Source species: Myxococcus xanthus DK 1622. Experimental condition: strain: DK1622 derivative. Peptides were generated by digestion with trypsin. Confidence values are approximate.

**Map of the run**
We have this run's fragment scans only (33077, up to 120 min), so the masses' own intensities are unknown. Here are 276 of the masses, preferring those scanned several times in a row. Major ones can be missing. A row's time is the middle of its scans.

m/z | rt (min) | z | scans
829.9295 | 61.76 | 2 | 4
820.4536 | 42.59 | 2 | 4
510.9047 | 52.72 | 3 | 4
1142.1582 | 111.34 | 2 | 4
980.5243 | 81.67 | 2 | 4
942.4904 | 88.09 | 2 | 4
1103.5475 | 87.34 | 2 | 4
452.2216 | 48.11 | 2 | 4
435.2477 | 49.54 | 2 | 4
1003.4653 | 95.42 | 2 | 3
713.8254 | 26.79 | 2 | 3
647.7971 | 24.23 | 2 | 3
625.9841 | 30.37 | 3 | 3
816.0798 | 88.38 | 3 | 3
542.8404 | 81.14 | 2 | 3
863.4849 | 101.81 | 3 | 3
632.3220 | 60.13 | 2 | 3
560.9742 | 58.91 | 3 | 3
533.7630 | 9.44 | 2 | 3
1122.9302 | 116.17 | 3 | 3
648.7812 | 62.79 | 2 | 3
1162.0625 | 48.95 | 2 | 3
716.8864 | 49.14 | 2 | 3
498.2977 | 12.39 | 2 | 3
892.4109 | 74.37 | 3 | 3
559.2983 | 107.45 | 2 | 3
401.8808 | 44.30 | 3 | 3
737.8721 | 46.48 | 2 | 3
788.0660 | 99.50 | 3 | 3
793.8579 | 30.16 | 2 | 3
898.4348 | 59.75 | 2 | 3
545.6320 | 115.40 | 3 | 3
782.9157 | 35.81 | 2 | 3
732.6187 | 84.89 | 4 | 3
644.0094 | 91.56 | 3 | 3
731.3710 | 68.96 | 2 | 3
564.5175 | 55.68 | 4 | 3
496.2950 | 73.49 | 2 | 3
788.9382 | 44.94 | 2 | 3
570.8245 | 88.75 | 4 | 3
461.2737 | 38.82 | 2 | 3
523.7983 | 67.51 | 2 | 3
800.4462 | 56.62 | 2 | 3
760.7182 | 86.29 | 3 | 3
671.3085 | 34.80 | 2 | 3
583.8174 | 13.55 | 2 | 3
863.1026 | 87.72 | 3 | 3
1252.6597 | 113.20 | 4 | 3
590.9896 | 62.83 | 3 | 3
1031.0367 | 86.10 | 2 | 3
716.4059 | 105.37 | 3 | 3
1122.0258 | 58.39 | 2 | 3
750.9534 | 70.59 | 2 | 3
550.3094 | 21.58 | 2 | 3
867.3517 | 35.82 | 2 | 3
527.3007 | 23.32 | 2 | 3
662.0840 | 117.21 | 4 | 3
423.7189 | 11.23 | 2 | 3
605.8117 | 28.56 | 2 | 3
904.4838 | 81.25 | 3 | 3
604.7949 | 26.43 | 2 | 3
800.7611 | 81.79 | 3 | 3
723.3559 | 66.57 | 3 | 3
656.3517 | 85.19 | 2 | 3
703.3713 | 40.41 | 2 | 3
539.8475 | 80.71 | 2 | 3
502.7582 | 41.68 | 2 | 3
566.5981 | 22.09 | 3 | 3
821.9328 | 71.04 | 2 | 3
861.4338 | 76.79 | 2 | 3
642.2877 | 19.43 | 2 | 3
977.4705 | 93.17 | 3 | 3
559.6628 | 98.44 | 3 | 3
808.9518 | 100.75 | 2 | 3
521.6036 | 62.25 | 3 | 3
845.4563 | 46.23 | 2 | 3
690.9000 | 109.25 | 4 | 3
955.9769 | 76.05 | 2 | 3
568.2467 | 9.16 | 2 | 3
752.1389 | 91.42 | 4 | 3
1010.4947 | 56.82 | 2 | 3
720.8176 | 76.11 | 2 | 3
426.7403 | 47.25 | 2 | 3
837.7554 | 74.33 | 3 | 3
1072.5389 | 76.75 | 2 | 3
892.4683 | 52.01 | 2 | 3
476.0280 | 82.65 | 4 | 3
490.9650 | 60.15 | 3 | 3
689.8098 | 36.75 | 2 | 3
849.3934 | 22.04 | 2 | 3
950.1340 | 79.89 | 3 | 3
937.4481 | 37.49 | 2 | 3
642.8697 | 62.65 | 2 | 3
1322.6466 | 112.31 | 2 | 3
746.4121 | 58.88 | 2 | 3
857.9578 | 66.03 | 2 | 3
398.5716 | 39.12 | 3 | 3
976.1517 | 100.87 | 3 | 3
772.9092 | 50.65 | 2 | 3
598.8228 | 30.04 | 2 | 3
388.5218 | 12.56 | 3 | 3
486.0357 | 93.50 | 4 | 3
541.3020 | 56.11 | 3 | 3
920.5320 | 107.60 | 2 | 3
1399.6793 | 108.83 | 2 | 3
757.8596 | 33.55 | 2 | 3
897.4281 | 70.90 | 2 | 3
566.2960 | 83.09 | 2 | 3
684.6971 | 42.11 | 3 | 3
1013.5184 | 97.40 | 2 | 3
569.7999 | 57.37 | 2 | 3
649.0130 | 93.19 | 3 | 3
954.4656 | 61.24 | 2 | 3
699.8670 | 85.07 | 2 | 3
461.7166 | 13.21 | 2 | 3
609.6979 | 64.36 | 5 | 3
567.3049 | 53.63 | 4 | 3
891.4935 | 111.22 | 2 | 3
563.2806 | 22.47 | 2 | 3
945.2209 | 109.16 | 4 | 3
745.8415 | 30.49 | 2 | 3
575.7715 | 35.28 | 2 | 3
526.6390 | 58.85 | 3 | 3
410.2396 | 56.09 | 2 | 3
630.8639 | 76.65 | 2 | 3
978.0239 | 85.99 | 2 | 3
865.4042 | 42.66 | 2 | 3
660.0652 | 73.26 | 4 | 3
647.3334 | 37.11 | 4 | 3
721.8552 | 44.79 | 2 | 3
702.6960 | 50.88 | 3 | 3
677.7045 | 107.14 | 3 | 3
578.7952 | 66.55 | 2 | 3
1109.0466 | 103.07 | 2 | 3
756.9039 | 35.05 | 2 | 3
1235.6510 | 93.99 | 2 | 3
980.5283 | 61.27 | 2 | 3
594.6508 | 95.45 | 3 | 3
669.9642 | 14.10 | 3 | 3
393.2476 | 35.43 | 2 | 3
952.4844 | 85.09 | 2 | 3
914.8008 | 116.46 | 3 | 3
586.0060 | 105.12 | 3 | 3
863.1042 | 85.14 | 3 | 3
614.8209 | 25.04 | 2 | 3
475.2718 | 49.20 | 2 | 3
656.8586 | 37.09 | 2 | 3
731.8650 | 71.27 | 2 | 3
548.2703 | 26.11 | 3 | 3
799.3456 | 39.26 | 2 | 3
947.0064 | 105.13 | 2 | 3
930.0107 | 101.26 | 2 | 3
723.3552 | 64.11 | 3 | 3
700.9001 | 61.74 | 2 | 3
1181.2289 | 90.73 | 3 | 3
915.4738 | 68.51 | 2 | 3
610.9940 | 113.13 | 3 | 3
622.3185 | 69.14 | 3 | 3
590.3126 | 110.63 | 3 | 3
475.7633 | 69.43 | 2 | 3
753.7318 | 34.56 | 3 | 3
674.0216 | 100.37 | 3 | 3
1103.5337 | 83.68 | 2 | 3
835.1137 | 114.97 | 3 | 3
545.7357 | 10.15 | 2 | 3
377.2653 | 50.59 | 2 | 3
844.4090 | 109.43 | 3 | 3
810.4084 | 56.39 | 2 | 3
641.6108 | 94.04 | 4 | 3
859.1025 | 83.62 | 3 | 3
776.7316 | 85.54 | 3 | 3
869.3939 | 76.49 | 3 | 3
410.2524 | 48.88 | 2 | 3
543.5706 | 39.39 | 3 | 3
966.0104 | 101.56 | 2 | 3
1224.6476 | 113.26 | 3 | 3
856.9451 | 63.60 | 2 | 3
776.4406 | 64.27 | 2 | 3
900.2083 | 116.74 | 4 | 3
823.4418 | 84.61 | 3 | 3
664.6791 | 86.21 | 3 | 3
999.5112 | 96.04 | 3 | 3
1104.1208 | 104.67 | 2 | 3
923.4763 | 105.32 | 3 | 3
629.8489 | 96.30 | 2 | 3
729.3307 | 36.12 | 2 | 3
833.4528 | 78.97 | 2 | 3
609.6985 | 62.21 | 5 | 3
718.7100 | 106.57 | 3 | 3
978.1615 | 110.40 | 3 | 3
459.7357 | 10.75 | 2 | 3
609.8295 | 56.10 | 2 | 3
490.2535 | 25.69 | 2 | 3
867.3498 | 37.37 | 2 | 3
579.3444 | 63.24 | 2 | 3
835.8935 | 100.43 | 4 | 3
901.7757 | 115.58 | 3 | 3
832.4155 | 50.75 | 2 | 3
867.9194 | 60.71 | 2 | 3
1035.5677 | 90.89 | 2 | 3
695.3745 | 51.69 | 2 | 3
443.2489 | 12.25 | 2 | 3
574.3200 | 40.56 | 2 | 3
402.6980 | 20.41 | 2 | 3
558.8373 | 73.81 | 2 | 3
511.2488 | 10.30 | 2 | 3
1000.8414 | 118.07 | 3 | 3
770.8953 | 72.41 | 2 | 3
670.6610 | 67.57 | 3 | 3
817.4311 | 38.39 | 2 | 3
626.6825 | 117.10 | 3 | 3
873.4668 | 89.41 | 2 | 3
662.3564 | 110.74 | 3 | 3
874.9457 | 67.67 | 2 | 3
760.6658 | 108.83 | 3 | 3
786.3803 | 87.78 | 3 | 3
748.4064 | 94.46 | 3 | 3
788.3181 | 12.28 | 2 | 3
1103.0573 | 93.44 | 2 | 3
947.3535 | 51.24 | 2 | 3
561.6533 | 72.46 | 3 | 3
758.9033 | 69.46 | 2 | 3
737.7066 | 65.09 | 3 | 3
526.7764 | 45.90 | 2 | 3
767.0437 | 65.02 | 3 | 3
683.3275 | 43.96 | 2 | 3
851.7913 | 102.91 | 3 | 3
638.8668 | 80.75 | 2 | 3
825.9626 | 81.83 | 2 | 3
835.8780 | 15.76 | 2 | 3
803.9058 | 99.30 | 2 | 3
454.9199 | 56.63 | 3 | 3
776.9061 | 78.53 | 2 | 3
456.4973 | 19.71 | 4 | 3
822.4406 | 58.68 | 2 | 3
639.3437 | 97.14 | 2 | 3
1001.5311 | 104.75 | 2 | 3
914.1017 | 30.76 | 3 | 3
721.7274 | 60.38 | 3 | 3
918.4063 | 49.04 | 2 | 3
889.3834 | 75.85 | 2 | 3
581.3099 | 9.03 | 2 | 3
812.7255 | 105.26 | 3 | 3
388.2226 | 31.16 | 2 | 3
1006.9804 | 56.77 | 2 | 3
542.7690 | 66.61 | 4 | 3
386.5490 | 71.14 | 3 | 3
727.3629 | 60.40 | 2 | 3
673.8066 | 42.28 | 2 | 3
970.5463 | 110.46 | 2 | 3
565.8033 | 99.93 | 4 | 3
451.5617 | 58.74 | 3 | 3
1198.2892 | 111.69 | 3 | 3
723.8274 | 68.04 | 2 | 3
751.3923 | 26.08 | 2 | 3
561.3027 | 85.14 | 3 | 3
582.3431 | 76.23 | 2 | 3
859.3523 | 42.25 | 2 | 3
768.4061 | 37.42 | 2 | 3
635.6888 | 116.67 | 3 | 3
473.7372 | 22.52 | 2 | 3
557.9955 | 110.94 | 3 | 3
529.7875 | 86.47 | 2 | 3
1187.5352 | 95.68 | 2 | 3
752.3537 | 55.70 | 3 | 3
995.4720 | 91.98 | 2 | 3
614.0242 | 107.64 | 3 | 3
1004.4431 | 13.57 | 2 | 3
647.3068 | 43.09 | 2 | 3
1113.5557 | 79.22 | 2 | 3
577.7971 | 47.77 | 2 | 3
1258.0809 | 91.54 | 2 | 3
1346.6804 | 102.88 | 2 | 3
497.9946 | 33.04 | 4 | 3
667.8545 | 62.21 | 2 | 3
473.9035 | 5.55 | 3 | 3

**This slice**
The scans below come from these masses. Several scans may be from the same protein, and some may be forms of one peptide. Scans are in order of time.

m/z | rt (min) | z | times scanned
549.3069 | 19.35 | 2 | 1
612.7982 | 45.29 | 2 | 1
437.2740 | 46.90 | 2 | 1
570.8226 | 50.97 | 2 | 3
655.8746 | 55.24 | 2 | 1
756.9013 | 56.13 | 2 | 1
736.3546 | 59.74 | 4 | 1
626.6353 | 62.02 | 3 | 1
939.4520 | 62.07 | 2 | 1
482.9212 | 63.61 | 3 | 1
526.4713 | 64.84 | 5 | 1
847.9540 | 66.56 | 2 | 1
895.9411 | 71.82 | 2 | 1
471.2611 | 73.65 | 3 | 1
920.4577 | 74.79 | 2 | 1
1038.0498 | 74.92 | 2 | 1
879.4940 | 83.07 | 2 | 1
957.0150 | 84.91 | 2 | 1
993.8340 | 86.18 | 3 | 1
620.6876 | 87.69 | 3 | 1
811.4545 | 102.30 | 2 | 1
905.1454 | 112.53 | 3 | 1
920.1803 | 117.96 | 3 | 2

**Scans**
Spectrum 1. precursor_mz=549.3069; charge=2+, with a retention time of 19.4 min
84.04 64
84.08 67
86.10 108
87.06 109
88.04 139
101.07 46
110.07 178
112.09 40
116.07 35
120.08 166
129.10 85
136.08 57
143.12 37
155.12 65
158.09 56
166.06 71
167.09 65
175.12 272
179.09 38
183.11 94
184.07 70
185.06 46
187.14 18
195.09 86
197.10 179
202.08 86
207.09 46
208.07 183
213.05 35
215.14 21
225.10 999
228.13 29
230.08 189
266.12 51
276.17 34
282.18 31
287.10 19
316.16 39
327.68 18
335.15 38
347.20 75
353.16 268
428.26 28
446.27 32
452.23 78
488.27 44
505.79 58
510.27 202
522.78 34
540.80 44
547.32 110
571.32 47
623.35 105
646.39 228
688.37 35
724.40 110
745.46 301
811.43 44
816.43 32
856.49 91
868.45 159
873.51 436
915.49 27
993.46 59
Interpretation: SHQVVTLSAR (99%)
Source protein: Non-ribosomal peptide synthetase/polyketide synthase (MXAN_3779, Q1D5W2)
Labelled peaks: Q-NH3 immonium at 84.04 | L/I immonium at 86.10 | Q immonium at 101.07 | H immonium at 110.07 | R-NH3 immonium at 112.09 | y1-NH3 at 158.09 | y1 at 175.12 | int(TL-CO) at 187.14 | a2 at 197.10 | b2-H2O at 207.09 | int(TL) at 215.14 | b2 at 225.10 | int(QV) at 228.13 | int(HQ) at 266.12 | y3-NH3 at 316.16 | b3-H2O at 335.15 | b3 at 353.16 | y4-H2O at 428.26 | y4 at 446.27 | b4 at 452.23 | y9²⁺ at 505.79 | y5 at 547.32 | y6 at 646.39 | y7 at 745.46 | y8-NH3 at 856.49 | y8 at 873.51
Another precursor seems to contribute: NDGSTLYATR/2 at m/z 549.26, with b2 at 230.08 | y2 at 276.17 | b3 at 287.10 | y3 at 347.20 | y4 at 510.27 | y5 at 623.35 | y6 at 724.40 | y7 at 811.43 | y8 at 868.45

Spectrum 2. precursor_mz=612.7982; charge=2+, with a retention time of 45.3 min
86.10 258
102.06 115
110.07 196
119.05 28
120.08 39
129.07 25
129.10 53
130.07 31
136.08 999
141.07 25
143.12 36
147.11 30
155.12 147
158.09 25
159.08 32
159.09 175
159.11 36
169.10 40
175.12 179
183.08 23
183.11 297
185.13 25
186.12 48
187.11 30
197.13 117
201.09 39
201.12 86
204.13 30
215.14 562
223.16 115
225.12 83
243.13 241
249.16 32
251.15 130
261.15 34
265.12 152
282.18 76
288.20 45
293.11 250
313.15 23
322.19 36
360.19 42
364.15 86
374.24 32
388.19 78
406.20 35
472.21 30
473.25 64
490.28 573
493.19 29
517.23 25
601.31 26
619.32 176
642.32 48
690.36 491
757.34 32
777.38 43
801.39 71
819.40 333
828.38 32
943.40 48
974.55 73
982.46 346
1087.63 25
Interpretation: ELYEAEPAFR (99%)
Source protein: Non-ribosomal peptide synthetase/polyketide synthase (MXAN_3779, Q1D5W2)
Labelled peaks: L/I immonium at 86.10 | a1 at 102.06 | F immonium at 120.08 | Y immonium at 136.08 | y1-NH3 at 158.09 | int(PA) at 169.10 | y1 at 175.12 | int(EA-H2O) at 183.08 | int(EA) at 201.09 | a2 at 215.14 | b2-H2O at 225.12 | b2 at 243.13 | int(YE-CO) at 265.12 | int(YE) at 293.11 | y2 at 322.19 | int(YEA) at 364.15 | b3-H2O at 388.19 | b3 at 406.20 | y4-NH3 at 473.25 | y4 at 490.28 | int(YEAE) at 493.19 | b4-H2O at 517.23 | y5-H2O at 601.31 | y5 at 619.32 | y6 at 690.36 | y7-H2O at 801.39 | y7 at 819.40 | y8 at 982.46

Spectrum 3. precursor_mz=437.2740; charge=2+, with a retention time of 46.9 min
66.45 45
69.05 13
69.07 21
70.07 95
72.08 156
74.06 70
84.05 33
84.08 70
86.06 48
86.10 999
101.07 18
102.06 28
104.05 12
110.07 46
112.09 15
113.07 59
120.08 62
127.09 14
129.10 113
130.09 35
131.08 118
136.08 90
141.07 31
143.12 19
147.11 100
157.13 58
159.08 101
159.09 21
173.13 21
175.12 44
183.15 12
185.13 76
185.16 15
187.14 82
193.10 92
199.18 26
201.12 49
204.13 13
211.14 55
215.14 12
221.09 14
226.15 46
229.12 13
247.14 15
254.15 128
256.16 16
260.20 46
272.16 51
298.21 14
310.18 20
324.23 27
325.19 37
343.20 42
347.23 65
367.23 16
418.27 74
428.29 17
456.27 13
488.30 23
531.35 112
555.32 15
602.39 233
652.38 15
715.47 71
Interpretation: GTIALASLK (99%)
Source protein: Non-ribosomal peptide synthetase/polyketide synthase (MXAN_3779, Q1D5W2)
Labelled peaks: T immonium at 74.06 | K-NH3 immonium at 84.08 | L/I immonium at 86.10 | y1-H2O at 129.10 | y1-NH3 at 130.09 | a2 at 131.08 | b2-H2O at 141.07 | y1 at 147.11 | int(IA-CO) at 157.13 | b2 at 159.08 | int(IA) at 185.13 | int(TI-CO) at 187.14 | y4-NH3²⁺ at 201.12 | int(TI) at 215.14 | b3-H2O at 254.15 | int(ALA) at 256.16 | y2 at 260.20 | b3 at 272.16 | int(IAL) at 298.21 | b4-H2O at 325.19 | b4 at 343.20 | y3 at 347.23 | y4 at 418.27 | y5 at 531.35 | y6 at 602.39 | y7 at 715.47

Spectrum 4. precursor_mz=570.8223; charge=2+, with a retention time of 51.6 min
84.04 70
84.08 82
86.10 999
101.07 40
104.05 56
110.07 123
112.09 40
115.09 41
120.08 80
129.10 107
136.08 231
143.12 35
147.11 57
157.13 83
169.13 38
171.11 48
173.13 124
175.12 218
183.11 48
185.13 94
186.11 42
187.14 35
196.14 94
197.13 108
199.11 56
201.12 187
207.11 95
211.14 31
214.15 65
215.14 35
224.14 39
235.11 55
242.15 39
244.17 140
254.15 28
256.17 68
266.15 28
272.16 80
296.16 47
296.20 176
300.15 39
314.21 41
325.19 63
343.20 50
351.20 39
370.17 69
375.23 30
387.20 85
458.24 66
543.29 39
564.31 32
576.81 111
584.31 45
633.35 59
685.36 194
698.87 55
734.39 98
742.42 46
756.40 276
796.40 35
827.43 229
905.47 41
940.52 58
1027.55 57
Interpretation: LSLAAINAPDR (99%)
Source protein: Non-ribosomal peptide synthetase/polyketide synthase (MXAN_3779, Q1D5W2)
Labelled peaks: L/I immonium at 86.10 | R-NH3 immonium at 112.09 | int(LA-CO) at 157.13 | a2 at 173.13 | y1 at 175.12 | b2-H2O at 183.11 | int(LA) at 185.13 | b2 at 201.12 | int(SLA-H2O) at 254.15 | int(LAA) at 256.17 | int(SLA) at 272.16 | b3-H2O at 296.20 | b3 at 314.21 | int(SLAA) at 343.20 | y3-NH3 at 370.17 | y3 at 387.20 | y6 at 685.36 | y7 at 756.40 | y8 at 827.43 | y9 at 940.52 | y10 at 1027.55

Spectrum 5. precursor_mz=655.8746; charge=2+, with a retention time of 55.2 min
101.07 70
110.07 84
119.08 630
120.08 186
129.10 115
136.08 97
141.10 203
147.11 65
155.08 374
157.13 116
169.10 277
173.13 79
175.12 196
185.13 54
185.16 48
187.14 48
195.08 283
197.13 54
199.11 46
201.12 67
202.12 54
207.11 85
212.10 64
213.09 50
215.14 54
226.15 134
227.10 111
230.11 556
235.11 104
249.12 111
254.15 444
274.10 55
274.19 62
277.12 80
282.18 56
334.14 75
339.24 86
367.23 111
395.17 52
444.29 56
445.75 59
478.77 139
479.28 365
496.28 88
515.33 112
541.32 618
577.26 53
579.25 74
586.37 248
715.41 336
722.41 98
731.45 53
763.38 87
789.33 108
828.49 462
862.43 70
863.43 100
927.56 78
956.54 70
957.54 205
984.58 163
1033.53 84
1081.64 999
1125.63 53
Interpretation: TQPGVLEAAAVVR (99%)
Source protein: Non-ribosomal peptide synthetase/polyketide synthase (MXAN_3779, Q1D5W2)
Labelled peaks: Q immonium at 101.07 | y1 at 175.12 | a2 at 202.12 | b2-H2O at 212.10 | b2-NH3 at 213.09 | b2 at 230.11 | int(PGV) at 254.15 | y2 at 274.19 | int(PGVL) at 367.23 | y4 at 444.29 | int(PGVLE) at 496.28 | y5 at 515.33 | y11²⁺ at 541.32 | y6 at 586.37 | y7 at 715.41 | y8 at 828.49 | y9 at 927.56 | y10 at 984.58 | y11 at 1081.64

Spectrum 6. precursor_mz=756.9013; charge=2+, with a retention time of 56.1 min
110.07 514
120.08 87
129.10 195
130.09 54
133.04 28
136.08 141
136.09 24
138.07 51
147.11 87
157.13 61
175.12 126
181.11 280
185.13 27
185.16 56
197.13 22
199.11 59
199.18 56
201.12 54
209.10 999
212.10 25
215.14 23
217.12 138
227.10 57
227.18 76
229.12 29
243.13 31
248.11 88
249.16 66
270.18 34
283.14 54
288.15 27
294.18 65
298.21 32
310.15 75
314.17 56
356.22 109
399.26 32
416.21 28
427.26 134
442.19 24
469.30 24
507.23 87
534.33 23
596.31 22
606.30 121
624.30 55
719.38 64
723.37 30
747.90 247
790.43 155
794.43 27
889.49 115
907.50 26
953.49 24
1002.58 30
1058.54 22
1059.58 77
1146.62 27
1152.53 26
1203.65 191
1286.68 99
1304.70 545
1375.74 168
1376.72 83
Interpretation: HATGSGLVAIVGMSGR (99%)
Source protein: Non-ribosomal peptide synthetase/polyketide synthase (MXAN_3779, Q1D5W2)
Labelled peaks: H immonium at 110.07 | int(AI-CO) at 157.13 | y1 at 175.12 | a2 at 181.11 | int(AI) at 185.13 | b2 at 209.10 | int(GLV) at 270.18 | b3 at 310.15 | y5 at 507.23 | a7 at 596.31 | y6 at 606.30 | b7 at 624.30 | y7 at 719.38 | b8 at 723.37 | parent-H2O²⁺ at 747.90 | y8 at 790.43 | b9 at 794.43 | y9 at 889.49 | b10 at 907.50 | y10 at 1002.58 | y11 at 1059.58 | y12 at 1146.62 | y13 at 1203.65 | y14-H2O at 1286.68 | y14 at 1304.70 | y15 at 1375.74

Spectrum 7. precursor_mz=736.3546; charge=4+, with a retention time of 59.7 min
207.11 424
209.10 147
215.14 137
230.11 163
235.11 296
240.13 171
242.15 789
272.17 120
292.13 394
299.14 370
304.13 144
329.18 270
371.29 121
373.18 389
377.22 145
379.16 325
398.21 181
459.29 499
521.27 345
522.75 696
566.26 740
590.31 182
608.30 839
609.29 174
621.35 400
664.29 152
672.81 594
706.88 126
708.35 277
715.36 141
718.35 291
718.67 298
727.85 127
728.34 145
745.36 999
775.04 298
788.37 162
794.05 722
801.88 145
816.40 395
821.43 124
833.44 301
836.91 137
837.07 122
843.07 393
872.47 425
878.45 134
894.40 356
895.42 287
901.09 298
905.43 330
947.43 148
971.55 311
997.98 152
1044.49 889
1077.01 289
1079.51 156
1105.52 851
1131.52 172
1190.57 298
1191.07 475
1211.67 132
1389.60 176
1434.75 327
Interpretation: AAVSSFGIGGTNAHAVLEESPMAHSGSTTR (99%)
Source protein: Non-ribosomal peptide synthetase/polyketide synthase (MXAN_3779, Q1D5W2)
Labelled peaks: int(SF-CO) at 207.11 | int(AH) at 209.10 | int(SF) at 235.11 | b3 at 242.15 | int(SFG) at 292.13 | b4 at 329.18 | y7²⁺ at 373.18 | y3 at 377.22 | int(SSFG) at 379.16 | b5-H2O at 398.21 | y5 at 521.27 | y10²⁺ at 522.75 | y11²⁺ at 566.26 | y6 at 608.30 | y21³⁺ at 718.35 | y7-NH3 at 728.34 | y7 at 745.36 | y23³⁺ at 775.04 | y24³⁺ at 794.05 | y8 at 816.40 | y16²⁺ at 836.91 | y25³⁺ at 843.07 | y27³⁺ at 901.09 | y17²⁺ at 905.43 | y9 at 947.43 | y19²⁺ at 997.98 | y10 at 1044.49 | y21²⁺ at 1077.01 | y22²⁺ at 1105.52 | y11 at 1131.52 | y24²⁺ at 1190.57 | y24²⁺ iso1 at 1191.07 | y13 at 1389.60

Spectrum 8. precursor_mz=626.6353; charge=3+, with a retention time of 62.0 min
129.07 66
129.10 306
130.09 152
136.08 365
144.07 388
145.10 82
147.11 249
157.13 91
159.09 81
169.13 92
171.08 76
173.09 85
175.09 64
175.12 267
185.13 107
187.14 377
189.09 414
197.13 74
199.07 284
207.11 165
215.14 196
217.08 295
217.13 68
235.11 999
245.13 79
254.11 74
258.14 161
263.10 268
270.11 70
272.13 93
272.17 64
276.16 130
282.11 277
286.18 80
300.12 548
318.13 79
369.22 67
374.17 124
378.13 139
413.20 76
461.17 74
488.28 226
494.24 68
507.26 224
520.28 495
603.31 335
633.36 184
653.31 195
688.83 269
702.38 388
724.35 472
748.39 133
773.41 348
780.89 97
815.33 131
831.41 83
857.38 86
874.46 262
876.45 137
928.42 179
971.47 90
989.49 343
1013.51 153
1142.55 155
Interpretation: DTTLAAYEHQDLPFEK (99%)
Source protein: Non-ribosomal peptide synthetase/polyketide synthase (MXAN_3779, Q1D5W2)
Labelled peaks: y1-H2O at 129.10 | y1-NH3 at 130.09 | Y immonium at 136.08 | y1 at 147.11 | int(LA-CO) at 157.13 | int(LA) at 185.13 | int(TL-CO) at 187.14 | a2 at 189.09 | int(TL-H2O) at 197.13 | b2-H2O at 199.07 | int(AY-CO) at 207.11 | int(TL) at 215.14 | b2 at 217.08 | int(PF-CO) at 217.13 | int(AY) at 235.11 | int(PF) at 245.13 | y2-H2O at 258.14 | y2 at 276.16 | int(TLA) at 286.18 | b3-H2O at 300.12 | b3 at 318.13 | int(PFE) at 374.17 | b4-H2O at 413.20 | int(HQDL) at 494.24 | y8²⁺ at 507.26 | y4 at 520.28 | y5 at 633.36 | y10²⁺ at 653.31 | y11²⁺ at 688.83 | y12²⁺ at 724.35 | y6 at 748.39 | y13²⁺ at 780.89 | y14²⁺ at 831.41 | b15-H2O²⁺ at 857.38 | y7 at 876.45 | y8 at 1013.51 | y9 at 1142.55

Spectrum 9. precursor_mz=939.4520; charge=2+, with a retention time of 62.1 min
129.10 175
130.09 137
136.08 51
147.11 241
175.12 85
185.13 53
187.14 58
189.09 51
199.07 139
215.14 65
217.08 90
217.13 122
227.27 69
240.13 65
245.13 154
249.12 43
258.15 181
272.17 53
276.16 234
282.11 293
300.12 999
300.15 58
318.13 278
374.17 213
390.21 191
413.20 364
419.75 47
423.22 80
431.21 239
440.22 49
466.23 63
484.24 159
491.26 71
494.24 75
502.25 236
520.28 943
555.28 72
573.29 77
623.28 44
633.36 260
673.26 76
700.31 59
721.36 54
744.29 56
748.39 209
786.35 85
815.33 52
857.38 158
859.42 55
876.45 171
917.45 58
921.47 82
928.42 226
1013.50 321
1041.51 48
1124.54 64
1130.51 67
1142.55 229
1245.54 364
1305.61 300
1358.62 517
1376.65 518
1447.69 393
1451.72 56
Same neutral mass as scan 8, in a different charge state and at about the same time. Recurring here: that scan's y1, y2, y4, y5, y6, y7, y8 and y9.
Interpretation: DTTLAAYEHQDLPFEK (99%)
Source protein: Non-ribosomal peptide synthetase/polyketide synthase (MXAN_3779, Q1D5W2)
Labelled peaks: y1-H2O at 129.10 | y1-NH3 at 130.09 | Y immonium at 136.08 | y1 at 147.11 | int(LA) at 185.13 | int(TL-CO) at 187.14 | a2 at 189.09 | b2-H2O at 199.07 | int(TL) at 215.14 | b2 at 217.08 | int(PF-CO) at 217.13 | int(PF) at 245.13 | y2-H2O at 258.15 | y2 at 276.16 | b3-H2O at 300.12 | b3 at 318.13 | int(PFE) at 374.17 | b4-H2O at 413.20 | y3 at 423.22 | b4 at 431.21 | b5-H2O at 484.24 | int(HQDL) at 494.24 | b5 at 502.25 | y4 at 520.28 | b6-H2O at 555.28 | b6 at 573.29 | b11²⁺ at 623.28 | y5 at 633.36 | y6 at 748.39 | y7-NH3 at 859.42 | y7 at 876.45 | y8 at 1013.50 | y9-H2O at 1124.54 | b10 at 1130.51 | y9 at 1142.55 | b11 at 1245.54 | y10 at 1305.61 | b12 at 1358.62 | y11 at 1376.65 | y12 at 1447.69

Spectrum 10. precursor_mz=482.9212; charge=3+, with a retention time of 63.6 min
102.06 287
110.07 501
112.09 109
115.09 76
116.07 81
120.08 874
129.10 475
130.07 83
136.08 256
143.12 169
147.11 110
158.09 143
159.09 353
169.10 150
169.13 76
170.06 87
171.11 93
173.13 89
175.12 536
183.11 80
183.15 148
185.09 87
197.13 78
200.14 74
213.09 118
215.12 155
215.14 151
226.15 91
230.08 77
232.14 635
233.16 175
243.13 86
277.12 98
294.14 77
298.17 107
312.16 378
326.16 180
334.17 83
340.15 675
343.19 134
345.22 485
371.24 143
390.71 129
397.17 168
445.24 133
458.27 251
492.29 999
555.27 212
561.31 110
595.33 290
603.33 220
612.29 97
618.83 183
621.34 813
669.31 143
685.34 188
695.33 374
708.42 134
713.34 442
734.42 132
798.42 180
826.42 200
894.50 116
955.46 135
Interpretation: WRPDGTLEFIGR (99%)
Source protein: Non-ribosomal peptide synthetase/polyketide synthase (MXAN_3779, Q1D5W2)
Labelled peaks: E immonium at 102.06 | R-NH3 immonium at 112.09 | F immonium at 120.08 | int(IG-CO) at 143.12 | y1-NH3 at 158.09 | W immonium at 159.09 | int(IG) at 171.11 | y1 at 175.12 | int(PD-CO) at 185.09 | int(TL-H2O) at 197.13 | int(PD) at 213.09 | y2-NH3 at 215.12 | int(TL) at 215.14 | y2 at 232.14 | int(LE) at 243.13 | int(EF) at 277.12 | b2-NH3 at 326.16 | y3 at 345.22 | y4 at 492.29 | b4 at 555.27 | y5-H2O at 603.33 | b5 at 612.29 | y5 at 621.34 | a6 at 685.34 | b6-H2O at 695.33 | b6 at 713.34 | y6 at 734.42 | a7 at 798.42 | b7 at 826.42 | b8 at 955.46
Another precursor seems to contribute: LPDGGLWLHSPVR/3 at m/z 482.94, with y3 at 371.24 | y4 at 458.27 | y5 at 595.33 | y6 at 708.42 | y7 at 894.50

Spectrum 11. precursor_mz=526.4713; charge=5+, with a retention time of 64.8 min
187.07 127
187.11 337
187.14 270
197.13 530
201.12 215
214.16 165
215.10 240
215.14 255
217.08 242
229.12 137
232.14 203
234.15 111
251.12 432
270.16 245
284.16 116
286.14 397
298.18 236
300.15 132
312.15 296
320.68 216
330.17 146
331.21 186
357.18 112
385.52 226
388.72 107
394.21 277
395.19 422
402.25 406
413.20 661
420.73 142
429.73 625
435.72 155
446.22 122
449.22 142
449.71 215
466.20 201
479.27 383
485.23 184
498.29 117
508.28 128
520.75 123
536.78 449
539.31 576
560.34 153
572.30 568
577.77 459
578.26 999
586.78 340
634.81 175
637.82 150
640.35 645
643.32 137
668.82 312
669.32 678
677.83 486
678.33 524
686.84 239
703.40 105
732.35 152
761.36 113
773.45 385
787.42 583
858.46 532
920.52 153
Interpretation: QLAGHAEAHAADLSLADVAFTHAVGR (99%)
Source protein: Non-ribosomal peptide synthetase/polyketide synthase (MXAN_3779, Q1D5W2)
Labelled peaks: int(AD) at 187.07 | int(DV-CO) at 187.11 | int(LS) at 201.12 | a2 at 214.16 | int(DV) at 215.10 | int(DL) at 229.12 | y2 at 232.14 | y5²⁺ at 270.16 | int(ADV) at 286.14 | int(ADL) at 300.15 | y6²⁺ at 320.68 | y3 at 331.21 | int(ADVA) at 357.18 | y7²⁺ at 394.21 | y4 at 402.25 | y8-H2O²⁺ at 420.73 | y8²⁺ at 429.73 | b9-H2O²⁺ at 449.22 | b9-NH3²⁺ at 449.71 | y9²⁺ at 479.27 | b10-NH3²⁺ at 485.23 | b11-NH3²⁺ at 520.75 | y10²⁺ at 536.78 | y5 at 539.31 | y11²⁺ at 572.30 | b12-H2O²⁺ at 577.77 | b12-NH3²⁺ at 578.26 | b12²⁺ at 586.78 | b13-NH3²⁺ at 634.81 | y6 at 640.35 | b13²⁺ at 643.32 | b14-H2O²⁺ at 677.83 | b14-NH3²⁺ at 678.33 | b8-NH3 at 761.36 | y7 at 787.42 | y8 at 858.46

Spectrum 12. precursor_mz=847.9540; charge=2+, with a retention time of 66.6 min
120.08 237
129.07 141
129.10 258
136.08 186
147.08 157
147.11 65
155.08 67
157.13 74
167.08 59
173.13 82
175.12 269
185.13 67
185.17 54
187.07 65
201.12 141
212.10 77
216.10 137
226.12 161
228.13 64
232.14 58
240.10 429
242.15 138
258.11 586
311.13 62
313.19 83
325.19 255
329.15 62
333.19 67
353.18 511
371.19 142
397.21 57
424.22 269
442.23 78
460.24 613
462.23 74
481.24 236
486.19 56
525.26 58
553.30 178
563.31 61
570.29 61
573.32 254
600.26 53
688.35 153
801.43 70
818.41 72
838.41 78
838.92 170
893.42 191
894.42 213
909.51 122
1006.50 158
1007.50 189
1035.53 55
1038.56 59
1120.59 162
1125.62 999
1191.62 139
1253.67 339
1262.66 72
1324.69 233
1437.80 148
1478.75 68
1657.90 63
Interpretation: EQLAGAPQVLDLPTDK (99%)
Source protein: Non-ribosomal peptide synthetase/polyketide synthase (MXAN_3779, Q1D5W2)
Labelled peaks: int(AG) at 129.07 | y1-H2O at 129.10 | y1 at 147.11 | int(LA-CO) at 157.13 | int(LA) at 185.13 | int(PQ) at 226.12 | int(QV) at 228.13 | b2-H2O at 240.10 | int(QL) at 242.15 | b2 at 258.11 | int(QLA) at 313.19 | int(PQV) at 325.19 | b3-H2O at 353.18 | b3 at 371.19 | b4-H2O at 424.22 | b4 at 442.23 | y4 at 460.24 | b5-H2O at 481.24 | int(PQVLD) at 553.30 | y10²⁺ at 563.31 | b6 at 570.29 | y5 at 573.32 | y6 at 688.35 | y7 at 801.43 | y10 at 1125.62 | y12 at 1253.67 | y14 at 1437.80
Another precursor seems to contribute: QSSEAALLSC(+57.02)AIETGR/2 at m/z 846.92, with y1 at 175.12 | b2 at 216.10 | y2 at 232.14 | y3 at 333.19 | y4 at 462.23 | y8 at 893.42 | y9 at 1006.50

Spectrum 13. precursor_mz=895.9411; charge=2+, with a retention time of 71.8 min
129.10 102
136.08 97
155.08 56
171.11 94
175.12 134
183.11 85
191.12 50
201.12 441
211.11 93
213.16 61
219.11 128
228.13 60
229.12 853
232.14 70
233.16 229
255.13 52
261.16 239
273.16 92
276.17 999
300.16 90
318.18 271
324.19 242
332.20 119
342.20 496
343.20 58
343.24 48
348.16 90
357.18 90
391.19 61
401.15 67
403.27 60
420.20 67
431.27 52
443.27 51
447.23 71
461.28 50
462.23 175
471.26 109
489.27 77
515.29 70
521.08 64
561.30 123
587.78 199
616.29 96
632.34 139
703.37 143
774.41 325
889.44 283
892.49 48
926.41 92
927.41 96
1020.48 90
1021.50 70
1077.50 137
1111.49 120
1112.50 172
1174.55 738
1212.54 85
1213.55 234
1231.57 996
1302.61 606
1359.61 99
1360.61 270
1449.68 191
Interpretation: EVLFAGPGMDAAAVADTR (99%)
Source protein: Non-ribosomal peptide synthetase/polyketide synthase (MXAN_3779, Q1D5W2)
Labelled peaks: int(GP) at 155.08 | int(AV) at 171.11 | y1 at 175.12 | int(FA-CO) at 191.12 | a2 at 201.12 | b2-H2O at 211.11 | int(VL) at 213.16 | int(FA) at 219.11 | b2 at 229.12 | int(LF-CO) at 233.16 | int(LF) at 261.16 | y2 at 276.17 | b3-H2O at 324.19 | int(LFA) at 332.20 | b3 at 342.20 | int(AVAD) at 357.18 | y3 at 391.19 | int(PGMD) at 401.15 | int(VLFA) at 431.27 | y4 at 462.23 | b4-H2O at 471.26 | b4 at 489.27 | y5 at 561.30 | y12²⁺ at 587.78 | y13²⁺ at 616.29 | y6 at 632.34 | y7 at 703.37 | y8 at 774.41 | y9 at 889.44 | y10 at 1020.48 | y11 at 1077.50 | y12 at 1174.55 | y13 at 1231.57 | y14 at 1302.61 | y15 at 1449.68

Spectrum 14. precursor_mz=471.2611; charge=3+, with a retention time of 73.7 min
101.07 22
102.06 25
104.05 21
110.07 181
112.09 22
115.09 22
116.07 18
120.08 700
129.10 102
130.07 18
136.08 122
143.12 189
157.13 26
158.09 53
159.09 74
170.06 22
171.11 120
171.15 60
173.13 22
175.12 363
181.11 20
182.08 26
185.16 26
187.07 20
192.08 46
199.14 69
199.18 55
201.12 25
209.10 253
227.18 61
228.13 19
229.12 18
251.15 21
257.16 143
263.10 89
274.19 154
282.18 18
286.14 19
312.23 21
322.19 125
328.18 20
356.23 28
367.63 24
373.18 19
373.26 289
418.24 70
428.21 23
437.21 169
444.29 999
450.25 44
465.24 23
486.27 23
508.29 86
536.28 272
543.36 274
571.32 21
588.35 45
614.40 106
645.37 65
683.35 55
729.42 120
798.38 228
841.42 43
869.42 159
Interpretation: AHLDVFDAVAVVR (99%)
Source protein: Non-ribosomal peptide synthetase/polyketide synthase (MXAN_3779, Q1D5W2)
Labelled peaks: H immonium at 110.07 | R-NH3 immonium at 112.09 | F immonium at 120.08 | int(AV-CO) at 143.12 | y1-NH3 at 158.09 | int(AV) at 171.11 | int(VV-CO) at 171.15 | y1 at 175.12 | a2 at 181.11 | int(DA) at 187.07 | int(VV) at 199.14 | int(LD-CO) at 201.12 | b2 at 209.10 | int(LD) at 229.12 | int(HL) at 251.15 | y2-NH3 at 257.16 | int(FD) at 263.10 | y2 at 274.19 | int(DAV) at 286.14 | b3 at 322.19 | int(LDV) at 328.18 | y3-NH3 at 356.23 | y3 at 373.26 | b4 at 437.21 | y4 at 444.29 | int(HLDV) at 465.24 | a5 at 508.29 | b5 at 536.28 | y5 at 543.36 | y6 at 614.40 | b6 at 683.35 | y7 at 729.42 | b7 at 798.38 | a8 at 841.42 | b8 at 869.42

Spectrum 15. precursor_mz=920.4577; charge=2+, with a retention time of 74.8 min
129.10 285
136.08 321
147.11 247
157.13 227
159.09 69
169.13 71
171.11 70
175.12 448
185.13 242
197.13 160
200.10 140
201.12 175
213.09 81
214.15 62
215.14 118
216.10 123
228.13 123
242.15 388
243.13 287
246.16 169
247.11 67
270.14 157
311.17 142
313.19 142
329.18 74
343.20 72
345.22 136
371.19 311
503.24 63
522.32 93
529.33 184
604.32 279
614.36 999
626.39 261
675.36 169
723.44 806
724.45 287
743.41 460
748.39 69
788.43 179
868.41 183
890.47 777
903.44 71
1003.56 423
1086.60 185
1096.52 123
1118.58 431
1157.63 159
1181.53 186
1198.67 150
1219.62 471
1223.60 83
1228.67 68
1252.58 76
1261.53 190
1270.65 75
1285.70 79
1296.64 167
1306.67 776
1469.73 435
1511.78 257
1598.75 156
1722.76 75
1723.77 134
Interpretation: GAIEYSTDLFEPATVAR (99%)
Source protein: Non-ribosomal peptide synthetase/polyketide synthase (MXAN_3779, Q1D5W2)
Labelled peaks: Y immonium at 136.08 | int(AI-CO) at 157.13 | int(VA) at 171.11 | y1 at 175.12 | int(AI) at 185.13 | int(TV) at 201.12 | a3 at 214.15 | int(IE-CO) at 215.14 | b3 at 242.15 | int(IE) at 243.13 | y2 at 246.16 | int(PAT) at 270.14 | a4 at 343.20 | y3 at 345.22 | b4 at 371.19 | y6 at 614.36 | y7 at 743.41 | y8 at 890.47 | y9 at 1003.56 | y10 at 1118.58 | y11 at 1219.62 | y12 at 1306.67 | y13 at 1469.73 | y14 at 1598.75

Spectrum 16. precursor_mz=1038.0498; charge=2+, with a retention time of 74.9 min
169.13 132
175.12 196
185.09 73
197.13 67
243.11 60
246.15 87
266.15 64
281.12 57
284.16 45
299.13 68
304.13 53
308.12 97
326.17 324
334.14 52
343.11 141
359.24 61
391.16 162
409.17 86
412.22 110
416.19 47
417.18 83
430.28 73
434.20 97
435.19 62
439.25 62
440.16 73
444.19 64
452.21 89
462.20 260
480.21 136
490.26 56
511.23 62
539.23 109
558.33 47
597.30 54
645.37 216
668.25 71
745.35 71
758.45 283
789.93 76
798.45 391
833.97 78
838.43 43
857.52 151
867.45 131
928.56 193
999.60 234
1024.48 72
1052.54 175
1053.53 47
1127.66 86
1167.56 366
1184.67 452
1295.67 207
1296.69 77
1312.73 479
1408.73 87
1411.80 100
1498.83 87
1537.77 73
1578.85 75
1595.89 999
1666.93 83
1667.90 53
Interpretation: SGYTAPSVQGQAAVISQALAR (99%)
Source protein: Non-ribosomal peptide synthetase/polyketide synthase (MXAN_3779, Q1D5W2)
Labelled peaks: y1 at 175.12 | int(PS) at 185.09 | y2 at 246.15 | int(PSV-H2O) at 266.15 | int(PSV) at 284.16 | b3 at 308.12 | y3 at 359.24 | b4-H2O at 391.16 | b4 at 409.17 | int(PSVQ) at 412.22 | y4 at 430.28 | a5 at 452.21 | b5-H2O at 462.20 | b5 at 480.21 | y5 at 558.33 | int(PSVQGQ) at 597.30 | y6 at 645.37 | b8-H2O at 745.35 | y7 at 758.45 | y16-NH3²⁺ at 789.93 | y16²⁺ at 798.45 | y17²⁺ at 833.97 | y8 at 857.52 | y9 at 928.56 | y10 at 999.60 | y11 at 1127.66 | y12 at 1184.67 | y13 at 1312.73 | y14 at 1411.80 | y15 at 1498.83 | y16-NH3 at 1578.85 | y16 at 1595.89 | y17 at 1666.93

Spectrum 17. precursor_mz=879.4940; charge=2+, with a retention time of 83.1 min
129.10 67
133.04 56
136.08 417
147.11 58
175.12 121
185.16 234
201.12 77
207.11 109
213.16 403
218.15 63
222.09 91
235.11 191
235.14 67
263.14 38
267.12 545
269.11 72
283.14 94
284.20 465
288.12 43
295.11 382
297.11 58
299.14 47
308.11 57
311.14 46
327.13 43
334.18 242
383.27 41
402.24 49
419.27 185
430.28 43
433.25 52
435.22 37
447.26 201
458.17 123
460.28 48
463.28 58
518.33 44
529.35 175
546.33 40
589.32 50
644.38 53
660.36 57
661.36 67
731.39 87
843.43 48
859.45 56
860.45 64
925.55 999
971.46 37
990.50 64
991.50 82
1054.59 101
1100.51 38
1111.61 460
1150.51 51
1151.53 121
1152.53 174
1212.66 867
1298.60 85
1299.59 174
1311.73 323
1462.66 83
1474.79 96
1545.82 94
Interpretation: LVAYVTGEPALDVAALR (99%)
Source protein: Non-ribosomal peptide synthetase/polyketide synthase (MXAN_3779, Q1D5W2)
Labelled peaks: Y immonium at 136.08 | y1 at 175.12 | a2 at 185.16 | int(VT) at 201.12 | int(AY-CO) at 207.11 | b2 at 213.16 | int(AY) at 235.11 | int(YV-CO) at 235.14 | int(YV) at 263.14 | b3 at 284.20 | int(TGE) at 288.12 | int(VAY) at 334.18 | a4 at 419.27 | y4 at 430.28 | int(VAYV) at 433.25 | int(AYVT) at 435.22 | b4 at 447.26 | y9²⁺ at 463.28 | a5 at 518.33 | y5 at 529.35 | b5 at 546.33 | y6 at 644.38 | y9 at 925.55 | y10 at 1054.59 | y11 at 1111.61 | y12 at 1212.66 | y13 at 1311.73 | y14 at 1474.79 | y15 at 1545.82

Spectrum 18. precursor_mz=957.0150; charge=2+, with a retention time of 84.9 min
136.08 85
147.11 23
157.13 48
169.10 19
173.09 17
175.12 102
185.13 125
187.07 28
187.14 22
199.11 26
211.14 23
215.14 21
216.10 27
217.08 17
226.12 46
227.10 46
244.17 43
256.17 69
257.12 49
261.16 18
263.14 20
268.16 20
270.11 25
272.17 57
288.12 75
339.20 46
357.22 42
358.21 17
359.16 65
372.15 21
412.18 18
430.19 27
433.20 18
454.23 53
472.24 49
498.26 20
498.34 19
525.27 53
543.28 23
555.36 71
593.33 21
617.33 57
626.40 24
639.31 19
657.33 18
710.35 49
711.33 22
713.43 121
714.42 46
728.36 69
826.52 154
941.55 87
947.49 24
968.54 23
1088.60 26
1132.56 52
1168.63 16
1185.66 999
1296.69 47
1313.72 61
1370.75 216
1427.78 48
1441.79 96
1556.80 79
Interpretation: LAATDAGQPFDLSAGPLLR (99%)
Source protein: Non-ribosomal peptide synthetase/polyketide synthase (MXAN_3779, Q1D5W2)
Labelled peaks: a2 at 157.13 | int(AT) at 173.09 | y1 at 175.12 | b2 at 185.13 | int(DA) at 187.07 | int(PL) at 211.14 | int(SAG) at 216.10 | int(TD) at 217.08 | int(QP) at 226.12 | b3 at 256.17 | int(AGQ) at 257.12 | int(GPL) at 268.16 | int(ATD-H2O) at 270.11 | int(ATD) at 288.12 | b4-H2O at 339.20 | b4 at 357.22 | int(AATD) at 359.16 | int(DAGQ) at 372.15 | b5-H2O at 454.23 | b5 at 472.24 | y4 at 498.34 | b6-H2O at 525.27 | b6 at 543.28 | y5 at 555.36 | y11²⁺ at 593.33 | y6 at 626.40 | b8-H2O at 710.35 | b8-NH3 at 711.33 | y7 at 713.43 | b8 at 728.36 | y8 at 826.52 | y9 at 941.55 | y10 at 1088.60 | y11-NH3 at 1168.63 | y11 at 1185.66 | y12-NH3 at 1296.69 | y12 at 1313.72 | y13 at 1370.75 | y14 at 1441.79 | y15 at 1556.80

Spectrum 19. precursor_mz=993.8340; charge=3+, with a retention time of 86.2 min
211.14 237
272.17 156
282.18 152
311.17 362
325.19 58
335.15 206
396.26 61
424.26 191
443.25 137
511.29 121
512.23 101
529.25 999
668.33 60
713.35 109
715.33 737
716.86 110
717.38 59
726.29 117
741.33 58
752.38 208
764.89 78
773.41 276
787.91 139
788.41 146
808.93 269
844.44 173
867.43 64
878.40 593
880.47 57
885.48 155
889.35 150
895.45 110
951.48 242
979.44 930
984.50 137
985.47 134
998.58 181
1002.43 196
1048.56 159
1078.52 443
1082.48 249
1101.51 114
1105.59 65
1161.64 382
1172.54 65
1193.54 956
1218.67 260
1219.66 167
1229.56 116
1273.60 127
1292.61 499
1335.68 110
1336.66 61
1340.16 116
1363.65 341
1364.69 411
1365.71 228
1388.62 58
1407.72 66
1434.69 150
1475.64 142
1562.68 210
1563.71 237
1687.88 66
Interpretation: LPAPVGVHNLYGPTEAAVDVTYWPC(+57.02)PR (99%)
Source protein: Non-ribosomal peptide synthetase/polyketide synthase (MXAN_3779, Q1D5W2)
Labelled peaks: b2 at 211.14 | y2 at 272.17 | b3 at 282.18 | int(APVG) at 325.19 | b9²⁺ at 443.25 | y4-NH3 at 512.23 | y4 at 529.25 | y5 at 715.33 | b15-NH3²⁺ at 764.89 | b15²⁺ at 773.41 | b16²⁺ at 808.93 | b17²⁺ at 844.44 | y6 at 878.40 | b9 at 885.48 | b19²⁺ at 951.48 | y7 at 979.44 | b10 at 998.58 | y8 at 1078.52 | b11 at 1161.64 | y9 at 1193.54 | b12 at 1218.67 | y10 at 1292.61 | y11 at 1363.65 | y12 at 1434.69 | b17 at 1687.88

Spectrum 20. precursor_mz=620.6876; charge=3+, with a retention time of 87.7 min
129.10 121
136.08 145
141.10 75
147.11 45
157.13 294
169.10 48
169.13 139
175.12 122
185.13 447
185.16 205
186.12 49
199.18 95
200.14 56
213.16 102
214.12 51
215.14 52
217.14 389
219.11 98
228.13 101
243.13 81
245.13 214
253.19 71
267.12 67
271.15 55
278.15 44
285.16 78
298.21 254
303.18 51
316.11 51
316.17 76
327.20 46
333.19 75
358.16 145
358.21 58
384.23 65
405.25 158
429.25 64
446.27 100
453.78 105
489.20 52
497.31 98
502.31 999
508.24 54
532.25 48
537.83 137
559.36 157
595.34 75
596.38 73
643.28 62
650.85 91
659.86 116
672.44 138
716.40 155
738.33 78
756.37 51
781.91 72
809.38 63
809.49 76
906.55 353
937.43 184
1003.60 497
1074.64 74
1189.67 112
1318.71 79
Interpretation: LAIMLEDAPPHLLLASR (99%)
Source protein: Non-ribosomal peptide synthetase/polyketide synthase (MXAN_3779, Q1D5W2)
Labelled peaks: int(AP-CO) at 141.10 | a2 at 157.13 | int(AP) at 169.10 | y1 at 175.12 | b2 at 185.13 | int(LE-CO) at 215.14 | int(IM-CO) at 217.14 | int(LE) at 243.13 | int(IM) at 245.13 | b3 at 298.21 | int(EDA) at 316.11 | int(AIM) at 316.17 | y3 at 333.19 | int(LED) at 358.16 | int(IML) at 358.21 | y7²⁺ at 405.25 | b4 at 429.25 | y4 at 446.27 | y8²⁺ at 453.78 | int(MLED) at 489.20 | y9²⁺ at 502.31 | y10²⁺ at 537.83 | y5 at 559.36 | y11²⁺ at 595.34 | y12-H2O²⁺ at 650.85 | y12²⁺ at 659.86 | y6 at 672.44 | y13²⁺ at 716.40 | y7 at 809.49 | y8 at 906.55 | y9 at 1003.60 | y10 at 1074.64 | y11 at 1189.67 | y12 at 1318.71
Another precursor seems to contribute: LVGGVAVINVGAATETEMK/3 at m/z 620.34, with y1 at 147.11 | b2 at 213.16 | y2 at 278.15 | b4 at 327.20 | y4 at 508.24 | b7 at 596.38 | y6 at 738.33 | y9 at 937.43

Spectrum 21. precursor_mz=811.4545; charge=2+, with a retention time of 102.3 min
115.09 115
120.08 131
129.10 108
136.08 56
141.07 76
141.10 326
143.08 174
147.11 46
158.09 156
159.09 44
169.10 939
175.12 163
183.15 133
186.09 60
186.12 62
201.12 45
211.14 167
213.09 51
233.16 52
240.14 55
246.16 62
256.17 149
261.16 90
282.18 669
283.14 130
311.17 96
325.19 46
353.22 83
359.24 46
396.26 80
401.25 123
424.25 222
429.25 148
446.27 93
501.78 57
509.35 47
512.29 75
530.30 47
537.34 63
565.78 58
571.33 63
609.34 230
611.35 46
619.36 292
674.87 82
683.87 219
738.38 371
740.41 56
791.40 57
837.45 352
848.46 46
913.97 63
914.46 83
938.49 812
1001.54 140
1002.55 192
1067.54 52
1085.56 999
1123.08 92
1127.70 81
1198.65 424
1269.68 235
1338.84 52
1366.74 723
Interpretation: AALPALFTVEYSLAR (99%)
Source protein: Non-ribosomal peptide synthetase/polyketide synthase (MXAN_3779, Q1D5W2)
Labelled peaks: a2 at 115.09 | F immonium at 120.08 | Y immonium at 136.08 | int(PA-CO) at 141.10 | b2 at 143.08 | y1-NH3 at 158.09 | int(PA) at 169.10 | y1 at 175.12 | int(LP-CO) at 183.15 | int(TV) at 201.12 | int(LP) at 211.14 | int(LF-CO) at 233.16 | y2 at 246.16 | b3 at 256.17 | int(LF) at 261.16 | int(ALP) at 282.18 | b4 at 353.22 | y3 at 359.24 | a5 at 396.26 | b5 at 424.25 | y4-NH3 at 429.25 | y4 at 446.27 | a6 at 509.35 | int(PALFT) at 530.30 | b6 at 537.34 | y5 at 609.34 | y12-H2O²⁺ at 674.87 | y12²⁺ at 683.87 | y6 at 738.38 | y7 at 837.45 | y8 at 938.49 | y9-H2O at 1067.54 | y9 at 1085.56 | y10 at 1198.65 | y11 at 1269.68 | y12 at 1366.74

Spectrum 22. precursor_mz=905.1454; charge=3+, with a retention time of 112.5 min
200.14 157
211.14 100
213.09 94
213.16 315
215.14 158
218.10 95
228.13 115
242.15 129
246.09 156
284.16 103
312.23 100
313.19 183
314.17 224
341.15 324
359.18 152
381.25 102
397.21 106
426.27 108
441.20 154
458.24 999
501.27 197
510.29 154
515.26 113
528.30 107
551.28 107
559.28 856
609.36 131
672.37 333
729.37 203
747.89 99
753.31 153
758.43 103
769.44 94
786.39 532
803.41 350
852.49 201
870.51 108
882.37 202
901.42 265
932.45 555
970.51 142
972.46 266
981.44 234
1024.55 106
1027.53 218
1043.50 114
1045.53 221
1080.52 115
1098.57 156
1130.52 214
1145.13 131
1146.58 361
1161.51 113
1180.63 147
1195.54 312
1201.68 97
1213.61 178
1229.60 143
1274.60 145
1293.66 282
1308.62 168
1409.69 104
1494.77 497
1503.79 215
Interpretation: VLVESVAATPDQPLFTLEMLTPGER (99%)
Source protein: Non-ribosomal peptide synthetase/polyketide synthase (MXAN_3779, Q1D5W2)
Labelled peaks: int(PL) at 211.14 | int(PD) at 213.09 | b2 at 213.16 | int(TL) at 215.14 | int(VAA) at 242.15 | b3 at 312.23 | int(PDQ) at 341.15 | y4 at 458.24 | b5-H2O at 510.29 | b5 at 528.30 | int(PDQPL) at 551.28 | y5 at 559.28 | b6-H2O at 609.36 | y6 at 672.37 | b8 at 769.44 | y7-NH3 at 786.39 | y7 at 803.41 | b9-H2O at 852.49 | y8 at 932.45 | y9-H2O at 1027.53 | y9 at 1045.53 | y10 at 1146.58 | y11 at 1293.66 | y13 at 1503.79
Another precursor seems to contribute: ALELGALALQIKPAIDAGPDAWNLVR/3 at m/z 905.85, with b3 at 314.17 | y6 at 758.43 | y8 at 970.51 | y10 at 1098.57 | y11 at 1213.61 | y14 at 1494.77

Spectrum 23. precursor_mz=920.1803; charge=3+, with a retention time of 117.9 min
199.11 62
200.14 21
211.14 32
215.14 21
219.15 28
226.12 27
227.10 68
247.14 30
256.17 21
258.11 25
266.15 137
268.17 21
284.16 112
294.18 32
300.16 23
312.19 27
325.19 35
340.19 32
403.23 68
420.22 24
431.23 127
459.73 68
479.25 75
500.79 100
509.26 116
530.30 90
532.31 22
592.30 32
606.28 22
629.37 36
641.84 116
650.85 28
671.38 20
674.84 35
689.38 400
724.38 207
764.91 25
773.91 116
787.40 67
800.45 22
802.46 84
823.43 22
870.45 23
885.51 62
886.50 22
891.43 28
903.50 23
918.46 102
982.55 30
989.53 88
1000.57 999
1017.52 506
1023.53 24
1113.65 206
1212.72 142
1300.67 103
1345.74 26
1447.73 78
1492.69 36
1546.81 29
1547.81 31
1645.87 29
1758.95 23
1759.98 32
Interpretation: QRLPEYMVPSVFVVLPTLPLSTSGK (99%)
Source protein: Non-ribosomal peptide synthetase/polyketide synthase (MXAN_3779, Q1D5W2)
Labelled peaks: int(PT) at 199.11 | int(LP) at 211.14 | int(TL) at 215.14 | int(VF-CO) at 219.15 | int(PE) at 227.10 | int(VF) at 247.14 | int(VPS-H2O) at 266.15 | int(VPS) at 284.16 | int(LPT-H2O) at 294.18 | int(LPT) at 312.19 | int(LPE) at 340.19 | int(PSVF) at 431.23 | b7²⁺ at 459.73 | y5 at 479.25 | y10²⁺ at 500.79 | b8²⁺ at 509.26 | int(PSVFV) at 530.30 | b10-H2O²⁺ at 592.30 | int(PSVFVV) at 629.37 | b11-H2O²⁺ at 641.84 | b11²⁺ at 650.85 | y7-H2O at 671.38 | y7 at 689.38 | b12²⁺ at 724.38 | b13-H2O²⁺ at 764.91 | b13²⁺ at 773.91 | b6 at 787.40 | y8 at 802.46 | b14²⁺ at 823.43 | y9-H2O at 885.51 | y9-NH3 at 886.50 | y9 at 903.50 | b7 at 918.46 | y10-H2O at 982.55 | a8 at 989.53 | y10 at 1000.57 | b8 at 1017.52 | y11 at 1113.65 | y12 at 1212.72 | b11 at 1300.67 | b12 at 1447.73 | b13 at 1546.81 | b13 iso1 at 1547.81 | b14 at 1645.87 | b15 at 1758.95
Another precursor seems to contribute: AIADTLEGVQGIVPELFDGLDADGSTR/3 at m/z 920.46, with b3 at 256.17 | y4 at 420.22 | y6 at 606.28 | b9 at 870.45 | y14 at 1492.69

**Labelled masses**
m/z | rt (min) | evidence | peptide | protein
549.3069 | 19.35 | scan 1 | SHQVVTLSAR | Non-ribosomal peptide synthetase/polyketide synthase (Q1D5W2)
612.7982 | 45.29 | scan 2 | ELYEAEPAFR | Non-ribosomal peptide synthetase/polyketide synthase (Q1D5W2)
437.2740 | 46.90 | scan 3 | GTIALASLK | Non-ribosomal peptide synthetase/polyketide synthase (Q1D5W2)
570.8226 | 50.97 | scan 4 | LSLAAINAPDR | Non-ribosomal peptide synthetase/polyketide synthase (Q1D5W2)
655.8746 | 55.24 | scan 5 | TQPGVLEAAAVVR | Non-ribosomal peptide synthetase/polyketide synthase (Q1D5W2)
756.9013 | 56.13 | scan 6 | HATGSGLVAIVGMSGR | Non-ribosomal peptide synthetase/polyketide synthase (Q1D5W2)
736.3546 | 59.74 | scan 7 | AAVSSFGIGGTNAHAVLEESPMAHSGSTTR | Non-ribosomal peptide synthetase/polyketide synthase (Q1D5W2)
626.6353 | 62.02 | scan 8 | DTTLAAYEHQDLPFEK | Non-ribosomal peptide synthetase/polyketide synthase (Q1D5W2)
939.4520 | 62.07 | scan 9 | DTTLAAYEHQDLPFEK | Non-ribosomal peptide synthetase/polyketide synthase (Q1D5W2)
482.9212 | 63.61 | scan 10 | WRPDGTLEFIGR | Non-ribosomal peptide synthetase/polyketide synthase (Q1D5W2)
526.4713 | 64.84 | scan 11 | QLAGHAEAHAADLSLADVAFTHAVGR | Non-ribosomal peptide synthetase/polyketide synthase (Q1D5W2)
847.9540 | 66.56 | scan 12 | EQLAGAPQVLDLPTDK | Non-ribosomal peptide synthetase/polyketide synthase (Q1D5W2)
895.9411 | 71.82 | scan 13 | EVLFAGPGMDAAAVADTR | Non-ribosomal peptide synthetase/polyketide synthase (Q1D5W2)
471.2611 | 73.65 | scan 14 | AHLDVFDAVAVVR | Non-ribosomal peptide synthetase/polyketide synthase (Q1D5W2)
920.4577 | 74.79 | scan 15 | GAIEYSTDLFEPATVAR | Non-ribosomal peptide synthetase/polyketide synthase (Q1D5W2)
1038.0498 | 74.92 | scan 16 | SGYTAPSVQGQAAVISQALAR | Non-ribosomal peptide synthetase/polyketide synthase (Q1D5W2)
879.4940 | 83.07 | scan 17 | LVAYVTGEPALDVAALR | Non-ribosomal peptide synthetase/polyketide synthase (Q1D5W2)
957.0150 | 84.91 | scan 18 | LAATDAGQPFDLSAGPLLR | Non-ribosomal peptide synthetase/polyketide synthase (Q1D5W2)
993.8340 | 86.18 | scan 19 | LPAPVGVHNLYGPTEAAVDVTYWPC(+57.02)PR | Non-ribosomal peptide synthetase/polyketide synthase (Q1D5W2)
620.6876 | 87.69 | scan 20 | LAIMLEDAPPHLLLASR | Non-ribosomal peptide synthetase/polyketide synthase (Q1D5W2)
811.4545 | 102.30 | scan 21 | AALPALFTVEYSLAR | Non-ribosomal peptide synthetase/polyketide synthase (Q1D5W2)
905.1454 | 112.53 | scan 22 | VLVESVAATPDQPLFTLEMLTPGER | Non-ribosomal peptide synthetase/polyketide synthase (Q1D5W2)
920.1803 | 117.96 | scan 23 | QRLPEYMVPSVFVVLPTLPLSTSGK | Non-ribosomal peptide synthetase/polyketide synthase (Q1D5W2)

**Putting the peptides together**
- Scans 1, 2, 3, 4, 5, 6, 7, 8, 9, 10, 11, 12, 13, 14, 15, 16, 17, 18, 19, 20, 21, 22 and 23: 22 peptides of Non-ribosomal peptide synthetase/polyketide synthase (MXAN_3779, Q1D5W2). These scans cover residues 5029-5055, 5169-5181, 5190-5206, 5452-5470, 5551-5566, 5669-5684, 5749-5765, 5772-5796, 5904-5920, 6201-6212, 6235-6247, 6279-6303, 6425-6440, 6705-6725, 6766-6774, 6839-6878, 6889-6914, 6971-6980, 7000-7032 and 7103-7113 of its 14274 residues.